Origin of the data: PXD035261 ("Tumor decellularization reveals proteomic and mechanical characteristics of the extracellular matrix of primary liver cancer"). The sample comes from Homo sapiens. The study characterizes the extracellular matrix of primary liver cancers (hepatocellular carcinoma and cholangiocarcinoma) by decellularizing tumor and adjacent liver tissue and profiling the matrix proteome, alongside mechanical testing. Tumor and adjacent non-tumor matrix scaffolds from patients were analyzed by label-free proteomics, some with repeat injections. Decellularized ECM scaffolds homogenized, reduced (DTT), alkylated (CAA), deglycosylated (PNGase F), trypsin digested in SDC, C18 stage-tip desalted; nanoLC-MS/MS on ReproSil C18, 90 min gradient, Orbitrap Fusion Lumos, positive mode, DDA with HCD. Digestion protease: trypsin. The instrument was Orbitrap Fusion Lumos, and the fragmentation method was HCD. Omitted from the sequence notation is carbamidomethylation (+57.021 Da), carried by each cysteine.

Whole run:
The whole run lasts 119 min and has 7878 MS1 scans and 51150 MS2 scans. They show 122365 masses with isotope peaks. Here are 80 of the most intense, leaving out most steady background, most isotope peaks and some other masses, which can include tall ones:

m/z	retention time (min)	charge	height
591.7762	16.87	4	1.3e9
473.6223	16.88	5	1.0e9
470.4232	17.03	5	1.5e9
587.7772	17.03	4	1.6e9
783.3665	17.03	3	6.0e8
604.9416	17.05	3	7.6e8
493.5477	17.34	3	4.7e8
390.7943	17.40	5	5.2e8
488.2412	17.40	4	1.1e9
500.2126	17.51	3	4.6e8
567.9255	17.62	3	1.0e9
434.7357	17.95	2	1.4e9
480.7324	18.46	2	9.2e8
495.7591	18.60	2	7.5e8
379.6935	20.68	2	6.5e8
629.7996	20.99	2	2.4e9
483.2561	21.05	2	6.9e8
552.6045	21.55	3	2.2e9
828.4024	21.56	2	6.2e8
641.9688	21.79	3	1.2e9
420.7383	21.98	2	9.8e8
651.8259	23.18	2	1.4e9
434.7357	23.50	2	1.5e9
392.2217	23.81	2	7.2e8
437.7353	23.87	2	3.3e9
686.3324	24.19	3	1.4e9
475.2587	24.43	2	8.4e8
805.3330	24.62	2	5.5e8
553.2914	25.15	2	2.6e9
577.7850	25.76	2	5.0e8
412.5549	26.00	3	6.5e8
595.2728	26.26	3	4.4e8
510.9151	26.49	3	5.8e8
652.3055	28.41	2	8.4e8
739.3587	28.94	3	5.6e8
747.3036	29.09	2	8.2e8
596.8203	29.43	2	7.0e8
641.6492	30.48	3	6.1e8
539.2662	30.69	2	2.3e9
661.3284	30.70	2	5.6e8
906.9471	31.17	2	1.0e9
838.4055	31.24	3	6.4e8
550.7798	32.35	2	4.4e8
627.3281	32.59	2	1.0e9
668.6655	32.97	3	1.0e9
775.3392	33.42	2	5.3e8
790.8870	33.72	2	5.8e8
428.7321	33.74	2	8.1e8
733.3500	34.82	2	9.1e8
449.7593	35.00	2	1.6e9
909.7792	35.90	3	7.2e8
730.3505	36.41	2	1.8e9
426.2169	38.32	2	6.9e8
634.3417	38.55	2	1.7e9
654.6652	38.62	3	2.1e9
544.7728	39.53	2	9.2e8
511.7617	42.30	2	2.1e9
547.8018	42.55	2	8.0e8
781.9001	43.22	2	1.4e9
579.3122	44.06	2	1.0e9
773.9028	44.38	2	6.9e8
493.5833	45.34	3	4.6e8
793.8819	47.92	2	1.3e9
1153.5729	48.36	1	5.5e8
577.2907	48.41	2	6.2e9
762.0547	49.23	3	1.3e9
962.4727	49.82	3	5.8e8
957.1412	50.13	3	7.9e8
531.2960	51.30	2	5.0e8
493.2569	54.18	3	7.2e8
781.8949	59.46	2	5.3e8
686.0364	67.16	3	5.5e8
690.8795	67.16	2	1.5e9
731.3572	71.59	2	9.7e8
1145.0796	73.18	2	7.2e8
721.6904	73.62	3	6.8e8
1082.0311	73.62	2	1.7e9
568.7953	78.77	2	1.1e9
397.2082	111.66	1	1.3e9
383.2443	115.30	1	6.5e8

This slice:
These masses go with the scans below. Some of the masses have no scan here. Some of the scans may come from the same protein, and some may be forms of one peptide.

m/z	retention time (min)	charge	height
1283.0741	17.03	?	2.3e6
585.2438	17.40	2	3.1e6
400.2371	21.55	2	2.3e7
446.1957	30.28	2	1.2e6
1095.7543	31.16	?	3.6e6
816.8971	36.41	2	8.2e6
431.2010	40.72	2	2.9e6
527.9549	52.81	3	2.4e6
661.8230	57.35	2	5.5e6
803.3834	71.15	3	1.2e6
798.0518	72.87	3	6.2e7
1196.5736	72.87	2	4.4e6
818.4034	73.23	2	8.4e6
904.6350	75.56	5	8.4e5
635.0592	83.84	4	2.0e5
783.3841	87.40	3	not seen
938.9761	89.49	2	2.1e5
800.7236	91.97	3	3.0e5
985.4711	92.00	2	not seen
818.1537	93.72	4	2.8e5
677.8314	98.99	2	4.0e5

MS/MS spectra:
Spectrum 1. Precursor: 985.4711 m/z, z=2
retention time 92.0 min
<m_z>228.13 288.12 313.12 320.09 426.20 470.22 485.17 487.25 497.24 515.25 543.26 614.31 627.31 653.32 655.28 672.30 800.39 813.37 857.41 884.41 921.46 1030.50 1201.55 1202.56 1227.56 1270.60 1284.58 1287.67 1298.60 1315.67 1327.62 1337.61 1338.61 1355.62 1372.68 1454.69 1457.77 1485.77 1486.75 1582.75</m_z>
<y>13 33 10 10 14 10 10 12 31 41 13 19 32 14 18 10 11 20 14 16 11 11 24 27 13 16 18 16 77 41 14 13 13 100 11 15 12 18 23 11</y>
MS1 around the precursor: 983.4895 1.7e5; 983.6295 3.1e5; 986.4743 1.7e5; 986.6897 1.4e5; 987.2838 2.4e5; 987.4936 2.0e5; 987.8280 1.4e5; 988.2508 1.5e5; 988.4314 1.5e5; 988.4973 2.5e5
Annotated peaks: internal-GIG 228.13; y2 313.12; internal-GDM(+15.99) 320.09; y4 485.17; y6 655.28; y16-18^2 884.41; b9 1030.50; a12 1287.67; b12 1315.67; b13 1372.68; a14 1457.77; b14 1485.77
What it could be:
  ALCDRDVTVTAIGIGDM(+15.99)F - fairly high

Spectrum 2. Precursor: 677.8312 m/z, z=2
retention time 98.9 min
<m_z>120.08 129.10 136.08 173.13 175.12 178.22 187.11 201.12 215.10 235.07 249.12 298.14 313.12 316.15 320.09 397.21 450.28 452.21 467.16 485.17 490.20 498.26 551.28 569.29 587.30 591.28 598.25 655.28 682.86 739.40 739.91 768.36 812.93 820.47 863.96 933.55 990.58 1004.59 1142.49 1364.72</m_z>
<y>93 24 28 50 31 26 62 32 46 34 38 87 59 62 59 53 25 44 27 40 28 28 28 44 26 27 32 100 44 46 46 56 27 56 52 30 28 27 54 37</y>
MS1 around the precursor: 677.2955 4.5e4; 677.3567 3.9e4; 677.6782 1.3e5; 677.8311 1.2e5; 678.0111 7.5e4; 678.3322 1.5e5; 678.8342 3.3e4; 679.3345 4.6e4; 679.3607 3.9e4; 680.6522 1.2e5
Relative to scan 1, this peptide measures about 615.28 Da lighter. Recurring here: scan 1's y2, y4 and y6.
Annotated peaks: imm F 120.08; internal-VT-28 173.13; a2 187.11; internal-VT 201.12; b2 215.10; y2-64 249.12; b3-18 298.14; y2 313.12; b3 316.15; internal-GDM(+15.99) 320.09; b4-18 397.21; y4-18 467.16; y4 485.17; b5-18 498.26; b6-18 569.29; b6 587.30; y6-64 591.28; y5 598.25; y6 655.28; b8-18 739.40; y7 768.36
What it could be:
  DVTVTAIGIGDM(+15.99)F - high

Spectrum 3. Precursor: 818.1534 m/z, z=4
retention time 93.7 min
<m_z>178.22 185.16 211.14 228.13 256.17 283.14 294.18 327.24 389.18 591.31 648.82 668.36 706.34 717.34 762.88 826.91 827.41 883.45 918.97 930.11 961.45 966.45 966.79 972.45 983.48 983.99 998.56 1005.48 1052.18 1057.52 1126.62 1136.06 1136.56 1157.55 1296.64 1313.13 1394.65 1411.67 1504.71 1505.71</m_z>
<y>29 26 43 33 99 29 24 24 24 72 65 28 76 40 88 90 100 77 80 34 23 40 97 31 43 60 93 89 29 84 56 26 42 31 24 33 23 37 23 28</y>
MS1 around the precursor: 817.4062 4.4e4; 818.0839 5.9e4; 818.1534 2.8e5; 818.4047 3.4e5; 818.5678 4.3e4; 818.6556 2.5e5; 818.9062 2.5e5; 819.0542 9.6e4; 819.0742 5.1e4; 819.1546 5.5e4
Annotated peaks: internal-VQ 228.13; b3 256.17; y2 294.18; y10^2 591.31; y11^2 648.82; y6 668.36; y12^2 706.34; b13^2 717.34; y13^2 762.88; y14^2 826.91; y14^2 iso1 827.41; y15^2 883.45; y16^2 918.97; y25^3 972.45; y17^2 983.48; y17^2 iso1 983.99; y26^3 1005.48; y28^3 1057.52; y20^2 1136.06; y20^2 iso1 1136.56; b11 1157.55; y11 1296.64; y12 1411.67; b14 1504.71; b14 iso1 1505.71
What it could be:
  VGVVQYSHEGTFEAIQLDDERIDSLSSFK - high

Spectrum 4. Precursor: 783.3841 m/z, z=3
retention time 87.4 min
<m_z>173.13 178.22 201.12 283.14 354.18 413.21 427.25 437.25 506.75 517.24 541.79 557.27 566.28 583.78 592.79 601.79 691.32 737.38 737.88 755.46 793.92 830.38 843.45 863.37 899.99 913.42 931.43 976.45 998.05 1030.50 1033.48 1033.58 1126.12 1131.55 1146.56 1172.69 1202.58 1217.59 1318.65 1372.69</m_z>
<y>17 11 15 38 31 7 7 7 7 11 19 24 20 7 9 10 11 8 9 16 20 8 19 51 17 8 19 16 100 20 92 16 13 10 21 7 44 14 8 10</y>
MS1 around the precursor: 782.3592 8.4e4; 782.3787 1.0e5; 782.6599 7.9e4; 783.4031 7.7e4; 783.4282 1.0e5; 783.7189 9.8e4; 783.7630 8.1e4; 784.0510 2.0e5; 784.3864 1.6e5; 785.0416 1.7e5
Compared with scan 1, the neutral mass is about 378.20 Da heavier. Shared peaks include scan 1's b9 and b13. Shifted by that mass: that scan's y2 to 691.32 (y5 here), y4 to 863.37 (y7 here), y6 to 1033.48 (y9 here).
Annotated peaks: internal-VT-28 173.13; internal-VT 201.12; y3 413.21; b9-18^2 506.75; y9^2 517.24; b10-18^2 557.27; b10^2 566.28; b11-18^2 592.79; b11^2 601.79; y5 691.32; b7 830.38; y7 863.37; b8-18 913.42; b8 931.43; y8 976.45; b9 1030.50; y9 1033.48; b10 1131.55; y10 1146.56; b11 1202.58; y11 1217.59; y12 1318.65; b13 1372.69
What it could be:
  ALCDRDVTVTAIGIGDMFHEK - high

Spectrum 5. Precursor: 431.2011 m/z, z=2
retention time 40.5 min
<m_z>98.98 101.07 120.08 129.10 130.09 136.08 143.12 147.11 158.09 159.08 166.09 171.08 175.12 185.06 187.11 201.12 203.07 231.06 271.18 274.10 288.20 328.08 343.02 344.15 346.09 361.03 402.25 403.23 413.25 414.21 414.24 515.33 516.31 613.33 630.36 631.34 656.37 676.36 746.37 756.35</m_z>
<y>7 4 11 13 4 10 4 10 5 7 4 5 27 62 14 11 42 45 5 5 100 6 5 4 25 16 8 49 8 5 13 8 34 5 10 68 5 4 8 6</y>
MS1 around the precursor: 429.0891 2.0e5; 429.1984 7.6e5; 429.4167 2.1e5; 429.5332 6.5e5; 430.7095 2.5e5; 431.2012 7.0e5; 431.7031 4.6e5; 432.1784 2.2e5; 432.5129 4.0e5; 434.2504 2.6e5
Annotated peaks: y1-17 158.09; y1 175.12; a2 203.07; b2 231.06; y2-17 271.18; y2 288.20; b3-18 328.08; internal-DDL 344.15; b3 346.09; y3 403.23; y4 516.31; y5-18 613.33; y5 631.34; y6 746.37
What it could be:
  DDDLN(+0.98)LR - high

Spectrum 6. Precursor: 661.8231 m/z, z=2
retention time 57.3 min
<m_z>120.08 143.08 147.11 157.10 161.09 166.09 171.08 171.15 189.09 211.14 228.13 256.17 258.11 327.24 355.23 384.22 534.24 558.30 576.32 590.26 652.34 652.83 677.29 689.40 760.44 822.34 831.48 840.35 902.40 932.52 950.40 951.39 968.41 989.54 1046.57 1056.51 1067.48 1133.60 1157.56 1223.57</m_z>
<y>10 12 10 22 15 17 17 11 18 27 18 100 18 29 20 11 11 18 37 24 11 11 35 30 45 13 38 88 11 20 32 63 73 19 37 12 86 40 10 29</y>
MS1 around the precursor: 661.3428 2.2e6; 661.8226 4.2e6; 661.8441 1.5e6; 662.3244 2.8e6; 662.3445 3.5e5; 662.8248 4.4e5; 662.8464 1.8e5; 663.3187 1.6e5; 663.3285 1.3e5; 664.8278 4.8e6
Annotated peaks: imm F 120.08; b2 157.10; y1 166.09; internal-VQ 228.13; b3 256.17; a4 327.24; b4 355.23; internal-GVVQ 384.22; y9^2 534.24; y5 590.26; y6 677.29; y7-18 822.34; y7 840.35; y8-18 950.40; y8-17 951.39; y8 968.41; b10 1056.51; y9 1067.48; b11 1157.56; y11 1223.57
What it could be:
  VGVVQYSHEGTF - high

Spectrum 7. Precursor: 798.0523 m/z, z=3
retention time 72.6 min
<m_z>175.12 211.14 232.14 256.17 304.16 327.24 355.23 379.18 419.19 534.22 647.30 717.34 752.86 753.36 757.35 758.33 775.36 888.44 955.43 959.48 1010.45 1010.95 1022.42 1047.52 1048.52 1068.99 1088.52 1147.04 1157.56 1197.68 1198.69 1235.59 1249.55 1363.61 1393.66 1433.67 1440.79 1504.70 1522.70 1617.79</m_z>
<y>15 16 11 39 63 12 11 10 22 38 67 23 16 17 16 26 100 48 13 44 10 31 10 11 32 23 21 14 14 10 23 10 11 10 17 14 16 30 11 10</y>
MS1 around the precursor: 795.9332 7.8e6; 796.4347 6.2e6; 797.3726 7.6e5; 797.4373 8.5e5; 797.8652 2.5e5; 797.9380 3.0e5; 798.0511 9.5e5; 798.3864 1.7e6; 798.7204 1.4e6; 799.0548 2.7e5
Relative to scan 3, this peptide measures about 877.45 Da lighter. Recurring here: that scan's b3, b11, b13^2 and b14. Moved by the same mass: that scan's y11 to 419.19 (y3 here), y12 to 534.22 (y4 here).
Annotated peaks: y1 175.12; b3 256.17; y2 304.16; a4 327.24; b4 355.23; y6-18^2 379.18; y3 419.19; y4 534.22; y5 647.30; b13^2 717.34; b14^2 752.86; b14^2 iso1 753.36; y6-18 757.35; y6-17 758.33; y6 775.36; y7 888.44; y16^2 955.43; y8 959.48; y17-18^2 1010.45; y17-17^2 1010.95; y18^2 1068.99; y9 1088.52; y20^2 1147.04; b11 1157.56; y10 1235.59; y12 1393.66; b13 1433.67; b14 1504.70; y13 1522.70; b15 1617.79
What it could be:
  VGVVQYSHEGTFEAIQLDDER - high

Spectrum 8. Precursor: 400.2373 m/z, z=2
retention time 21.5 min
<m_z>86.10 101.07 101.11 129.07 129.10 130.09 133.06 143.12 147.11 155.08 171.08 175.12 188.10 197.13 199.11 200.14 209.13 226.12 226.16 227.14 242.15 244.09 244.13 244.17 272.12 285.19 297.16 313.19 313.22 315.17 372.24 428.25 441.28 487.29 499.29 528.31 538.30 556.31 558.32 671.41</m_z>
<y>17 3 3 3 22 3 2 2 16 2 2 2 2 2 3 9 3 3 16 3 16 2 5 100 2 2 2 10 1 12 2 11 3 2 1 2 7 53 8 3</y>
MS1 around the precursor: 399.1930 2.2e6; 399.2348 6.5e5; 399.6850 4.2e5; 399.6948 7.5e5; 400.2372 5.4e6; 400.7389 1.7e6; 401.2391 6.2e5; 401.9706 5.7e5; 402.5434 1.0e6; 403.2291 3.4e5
Annotated peaks: imm L/I 86.10; a2 101.07; imm K 101.11; b2 129.07; y1-18 129.10; y1-17 130.09; y1 147.11; internal-AK 200.14; y2-18 226.16; y2-17 227.14; b3 242.15; internal-KD 244.13; y2 244.17; a4 285.19; b4 313.19; internal-IAK 313.22; internal-AKD 315.17; internal-IAKD 428.25; b5 441.28; y4 487.29; a6 528.31; b6-18 538.30; b6 556.31; y5 558.32; y6 671.41
What it could be:
  GAIAKDPK - high

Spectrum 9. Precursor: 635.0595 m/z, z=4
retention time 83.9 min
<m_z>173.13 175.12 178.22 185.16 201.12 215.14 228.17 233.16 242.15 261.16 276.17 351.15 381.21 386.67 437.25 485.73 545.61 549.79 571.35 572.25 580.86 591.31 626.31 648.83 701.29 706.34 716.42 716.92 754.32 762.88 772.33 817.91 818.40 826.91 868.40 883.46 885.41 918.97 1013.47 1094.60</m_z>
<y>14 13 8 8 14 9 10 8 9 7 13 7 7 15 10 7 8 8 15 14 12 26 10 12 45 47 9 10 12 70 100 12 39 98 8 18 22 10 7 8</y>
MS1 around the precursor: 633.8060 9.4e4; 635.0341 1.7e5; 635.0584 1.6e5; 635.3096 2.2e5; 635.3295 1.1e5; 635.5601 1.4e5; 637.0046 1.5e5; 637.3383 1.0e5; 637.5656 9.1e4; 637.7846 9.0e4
Relative to scan 3, this peptide measures about 732.38 Da lighter. Recurring here: scan 3's y10^2, y11^2, y12^2, y13^2, y14^2, y15^2 and y16^2. Moved by the same mass, divided by the ion's charge: scan 3's b13^2 to 351.15 (b6^2 here), b14 to 772.33 (b7 here).
Annotated peaks: internal-SL-28 173.13; internal-SL 201.12; internal-IQ 242.15; b6^2 351.15; y3 381.21; b7^2 386.67; b5 572.25; y10^2 591.31; y11^2 648.83; b6 701.29; y12^2 706.34; b7-18 754.32; y13^2 762.88; b7 772.33; y14-18^2 817.91; y14-17^2 818.40; y14^2 826.91; y15^2 883.46; b8 885.41; y16^2 918.97; b9 1013.47
What it could be:
  HEGTFEAIQLDDERIDSLSSFK - fairly high

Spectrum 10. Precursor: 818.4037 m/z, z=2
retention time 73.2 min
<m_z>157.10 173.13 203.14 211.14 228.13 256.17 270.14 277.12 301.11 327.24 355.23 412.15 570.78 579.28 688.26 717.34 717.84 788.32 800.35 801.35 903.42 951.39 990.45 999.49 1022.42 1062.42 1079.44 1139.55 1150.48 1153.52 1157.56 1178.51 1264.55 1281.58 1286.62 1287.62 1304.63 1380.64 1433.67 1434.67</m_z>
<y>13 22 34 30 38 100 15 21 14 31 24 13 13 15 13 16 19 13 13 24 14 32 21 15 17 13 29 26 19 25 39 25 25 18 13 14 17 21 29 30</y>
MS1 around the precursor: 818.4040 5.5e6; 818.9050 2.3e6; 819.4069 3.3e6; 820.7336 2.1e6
Against scan 6, this peptide measures about 313.16 Da heavier. Recurring here: scan 6's b2, b3, b4 and b11. Moved by the same mass: that scan's y5 to 903.42 (y8 here), y6 to 990.45 (y9 here), y7 to 1153.52 (y10 here), y8 to 1281.58 (y11 here), y9 to 1380.64 (y12 here).
Annotated peaks: b2 157.10; y2 203.14; internal-VQ 228.13; b3 256.17; internal-FE 277.12; a4 327.24; b4 355.23; b11^2 579.28; b13^2 717.34; b13^2 iso1 717.84; y8 903.42; y9 990.45; b9 999.49; b11-18 1139.55; y10 1153.52; b11 1157.56; y11-17 1264.55; y11 1281.58; b12-18 1286.62; b12-18 iso1 1287.62; b12 1304.63; y12 1380.64; b13 1433.67; b13 iso1 1434.67
What it could be:
  VGVVQYSHEGTFEAI - high

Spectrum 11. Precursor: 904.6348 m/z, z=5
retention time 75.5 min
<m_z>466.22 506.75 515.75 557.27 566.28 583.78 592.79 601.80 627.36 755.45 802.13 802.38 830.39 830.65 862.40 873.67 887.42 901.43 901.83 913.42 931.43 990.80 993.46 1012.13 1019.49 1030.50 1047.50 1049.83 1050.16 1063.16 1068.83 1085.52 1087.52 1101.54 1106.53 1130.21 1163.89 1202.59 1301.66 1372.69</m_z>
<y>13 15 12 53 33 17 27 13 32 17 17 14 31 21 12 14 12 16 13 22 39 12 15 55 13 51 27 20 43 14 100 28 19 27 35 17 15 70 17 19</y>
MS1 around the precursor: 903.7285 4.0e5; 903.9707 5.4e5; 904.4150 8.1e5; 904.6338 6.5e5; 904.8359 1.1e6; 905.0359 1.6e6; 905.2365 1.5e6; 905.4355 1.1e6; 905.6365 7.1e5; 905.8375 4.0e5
Compared with scan 4, this peptide measures about 2171.01 Da heavier. Recurring here: that scan's b7, b8, b9, b10^2, b11, b11^2 and b13.
Annotated peaks: b8^2 466.22; b9-18^2 506.75; b9^2 515.75; b10-18^2 557.27; b10^2 566.28; b11-18^2 592.79; b11^2 601.80; y5 627.36; y6 755.45; b7 830.39; b8-18 913.42; b8 931.43; y25^3 1012.13; b9 1030.50; y26^3 1049.83; y26^3 iso1 1050.16; y27^3 1068.83; y18^2 1087.52; y9 1101.54; y28^3 1106.53; y29^3 1130.21; b31^3 1163.89; b11 1202.59; y11 1301.66; b13 1372.69
What it could be:
  ALCDRDVTVTAIGIGDM(+15.99)FHEKHESENLYSIACDKPQQVR - fairly high

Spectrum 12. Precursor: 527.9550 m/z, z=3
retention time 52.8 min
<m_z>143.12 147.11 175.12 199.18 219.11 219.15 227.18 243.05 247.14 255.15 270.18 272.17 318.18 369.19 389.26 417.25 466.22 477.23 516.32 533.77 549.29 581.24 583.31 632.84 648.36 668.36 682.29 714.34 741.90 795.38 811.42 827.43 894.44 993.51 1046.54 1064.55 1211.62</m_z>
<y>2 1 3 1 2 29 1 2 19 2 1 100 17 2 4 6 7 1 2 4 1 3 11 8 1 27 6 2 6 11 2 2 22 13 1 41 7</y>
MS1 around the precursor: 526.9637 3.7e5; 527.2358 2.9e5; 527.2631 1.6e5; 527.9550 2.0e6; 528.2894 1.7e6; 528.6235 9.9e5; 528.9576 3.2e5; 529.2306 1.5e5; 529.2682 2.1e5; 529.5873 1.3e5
Annotated peaks: y1 175.12; internal-FA 219.11; a2 219.15; b2 247.14; y2-17 255.15; internal-AVV 270.18; y2 272.17; b3 318.18; y6^2 369.19; a4 389.26; b4 417.25; internal-DGRH 466.22; y8^2 477.23; b5 516.32; y9^2 533.77; y10^2 583.31; y11^2 632.84; y12^2 668.36; y13^2 741.90
What it could be:
  VFAVVITDGRHDPR - high

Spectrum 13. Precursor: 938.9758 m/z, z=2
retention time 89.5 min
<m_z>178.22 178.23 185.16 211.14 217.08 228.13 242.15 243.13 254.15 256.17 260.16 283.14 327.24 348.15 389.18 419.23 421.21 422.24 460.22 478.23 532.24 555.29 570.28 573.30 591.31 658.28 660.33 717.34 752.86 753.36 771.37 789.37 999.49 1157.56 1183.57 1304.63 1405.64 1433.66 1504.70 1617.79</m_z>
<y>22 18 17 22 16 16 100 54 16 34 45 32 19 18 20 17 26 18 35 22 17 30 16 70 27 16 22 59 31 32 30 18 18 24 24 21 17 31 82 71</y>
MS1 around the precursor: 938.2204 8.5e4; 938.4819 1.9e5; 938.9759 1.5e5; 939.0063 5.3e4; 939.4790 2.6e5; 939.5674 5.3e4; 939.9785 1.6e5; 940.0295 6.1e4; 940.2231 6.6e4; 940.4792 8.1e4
Against scan 10, this peptide measures about 241.14 Da heavier. The peaks in common include that scan's b3, b9, b11, b12, b13 and b13^2.
Annotated peaks: internal-VQ 228.13; y2-18 242.15; y2-17 243.13; b3 256.17; y2 260.16; internal-FEA 348.15; internal-VQYS 478.23; b11-18^2 570.28; b13^2 717.34; b14^2 752.86; b14^2 iso1 753.36; b9 999.49; b11 1157.56; b12 1304.63; b13 1433.66; b14 1504.70; b15 1617.79
What it could be:
  VGVVQYSHEGTFEAIQL - fairly high

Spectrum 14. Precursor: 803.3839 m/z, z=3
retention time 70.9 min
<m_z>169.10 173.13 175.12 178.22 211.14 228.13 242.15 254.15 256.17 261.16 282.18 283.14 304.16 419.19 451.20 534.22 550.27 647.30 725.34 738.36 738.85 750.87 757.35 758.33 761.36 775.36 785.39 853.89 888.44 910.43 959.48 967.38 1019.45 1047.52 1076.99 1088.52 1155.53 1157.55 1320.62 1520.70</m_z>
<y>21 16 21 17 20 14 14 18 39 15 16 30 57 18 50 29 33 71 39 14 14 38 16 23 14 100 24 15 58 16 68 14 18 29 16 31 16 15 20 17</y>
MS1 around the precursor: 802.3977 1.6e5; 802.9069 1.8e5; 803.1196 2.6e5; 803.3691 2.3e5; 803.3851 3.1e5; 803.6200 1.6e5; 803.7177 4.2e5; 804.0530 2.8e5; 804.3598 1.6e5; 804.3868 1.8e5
Compared with scan 7, the neutral mass is about 15.99 Da heavier. Shared peaks include scan 7's y2, y3, y4, y5, y6, y7, y8 and y9. Moved by the same mass, divided by the ion's charge: that scan's b13^2 to 725.34, b14 to 1520.70, y18^2 to 1076.99.
Annotated peaks: y1 175.12; internal-VQ 228.13; internal-IQ 242.15; b3 256.17; y2 304.16; y3 419.19; y4 534.22; y5 647.30; b13^2 725.34; y6-18 757.35; y6-17 758.33; y6 775.36; y7 888.44; y8 959.48; y18^2 1076.99; y9 1088.52; b12 1320.62; b14 1520.70
What it could be:
  VGVVQYSH(+15.99)EGTFEAIQLDDER - low

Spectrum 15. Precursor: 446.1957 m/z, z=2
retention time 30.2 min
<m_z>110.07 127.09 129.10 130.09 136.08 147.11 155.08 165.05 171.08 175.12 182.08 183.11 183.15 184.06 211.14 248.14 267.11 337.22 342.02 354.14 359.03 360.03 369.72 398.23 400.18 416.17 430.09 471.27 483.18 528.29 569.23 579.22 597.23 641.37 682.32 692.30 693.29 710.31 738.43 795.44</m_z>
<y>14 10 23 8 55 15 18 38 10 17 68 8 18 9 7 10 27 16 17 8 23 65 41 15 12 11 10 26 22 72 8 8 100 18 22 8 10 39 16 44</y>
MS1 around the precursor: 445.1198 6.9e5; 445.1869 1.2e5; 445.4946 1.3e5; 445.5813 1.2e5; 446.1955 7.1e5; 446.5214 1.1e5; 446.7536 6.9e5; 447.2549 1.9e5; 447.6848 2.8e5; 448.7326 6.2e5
Annotated peaks: imm H 110.07; imm Y 136.08; y1 182.08; b2 267.11; b3 354.14; b4 483.18; a5 569.23; b5-18 579.22; b5 597.23; a6 682.32; b6-18 692.30; b6-17 693.29; b6 710.31
What it could be:
  HESENLY - high

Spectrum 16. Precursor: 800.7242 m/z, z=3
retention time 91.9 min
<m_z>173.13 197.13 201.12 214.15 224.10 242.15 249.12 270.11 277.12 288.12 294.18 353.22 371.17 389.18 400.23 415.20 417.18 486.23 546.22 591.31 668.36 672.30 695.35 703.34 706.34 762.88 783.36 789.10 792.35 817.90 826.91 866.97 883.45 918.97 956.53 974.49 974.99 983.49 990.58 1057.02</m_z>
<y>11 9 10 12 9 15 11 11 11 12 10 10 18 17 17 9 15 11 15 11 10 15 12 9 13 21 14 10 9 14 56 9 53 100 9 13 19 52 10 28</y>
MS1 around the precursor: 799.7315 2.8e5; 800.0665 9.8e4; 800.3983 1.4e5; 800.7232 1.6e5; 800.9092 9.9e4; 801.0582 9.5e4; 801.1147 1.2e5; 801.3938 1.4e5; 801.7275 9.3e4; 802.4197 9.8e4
Compared with scan 9, this peptide measures about 137.06 Da lighter. The peaks in common include that scan's y10^2, y12^2, y13^2, y14^2, y15^2 and y16^2.
Annotated peaks: internal-SL-28 173.13; internal-SL 201.12; internal-IQ-28 214.15; internal-IQ 242.15; internal-TF 249.12; b3-18 270.11; internal-FE 277.12; b3 288.12; y2 294.18; b4-18 417.18; b5-18 546.22; y10^2 591.31; y6 668.36; y12^2 706.34; y13^2 762.88; y14-18^2 817.90; y14^2 826.91; y15^2 883.45; y16^2 918.97; y17-18^2 974.49; y17-17^2 974.99; y17^2 983.49; y18^2 1057.02
What it could be:
  EGTFEAIQLDDERIDSLSSFK - high

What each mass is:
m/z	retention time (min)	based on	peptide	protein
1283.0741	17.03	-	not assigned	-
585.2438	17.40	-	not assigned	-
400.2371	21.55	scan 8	GAIAKDPK	COL6A2
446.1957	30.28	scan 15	HESENLY	COL6A2
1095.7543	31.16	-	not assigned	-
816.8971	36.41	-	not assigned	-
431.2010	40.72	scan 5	DDDLN(+0.98)LR	COL6A2
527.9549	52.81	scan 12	VFAVVITDGRHDPR	COL6A2
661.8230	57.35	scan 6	VGVVQYSHEGTF	COL6A2
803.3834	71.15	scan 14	VGVVQYSH(+15.99)EGTFEAIQLDDER (uncertain)	COL6A2, if the peptide is right
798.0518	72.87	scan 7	VGVVQYSHEGTFEAIQLDDER	COL6A2
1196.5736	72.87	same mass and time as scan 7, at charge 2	VGVVQYSHEGTFEAIQLDDER	COL6A2
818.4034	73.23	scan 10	VGVVQYSHEGTFEAI	COL6A2
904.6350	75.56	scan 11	ALCDRDVTVTAIGIGDM(+15.99)FHEKHESENLYSIACDKPQQVR	COL6A2
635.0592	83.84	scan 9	HEGTFEAIQLDDERIDSLSSFK	COL6A2
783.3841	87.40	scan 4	ALCDRDVTVTAIGIGDMFHEK	COL6A2
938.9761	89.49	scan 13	VGVVQYSHEGTFEAIQL	COL6A2
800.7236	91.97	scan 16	EGTFEAIQLDDERIDSLSSFK	COL6A2
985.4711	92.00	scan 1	ALCDRDVTVTAIGIGDM(+15.99)F	COL6A2
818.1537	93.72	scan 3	VGVVQYSHEGTFEAIQLDDERIDSLSSFK	COL6A2
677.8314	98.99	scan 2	DVTVTAIGIGDM(+15.99)F	COL6A2

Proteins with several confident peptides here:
- Scans 1, 2, 3, 4, 5, 6, 7, 8, 9, 10, 11, 12, 13, 15 and 16: 15 peptides of Collagen alpha-2(VI) chain (COL6A2, P12110). These scans cover residues 646-653, 660-688 and 725-784 of its 1019 residues. Scan 14 may belong here too.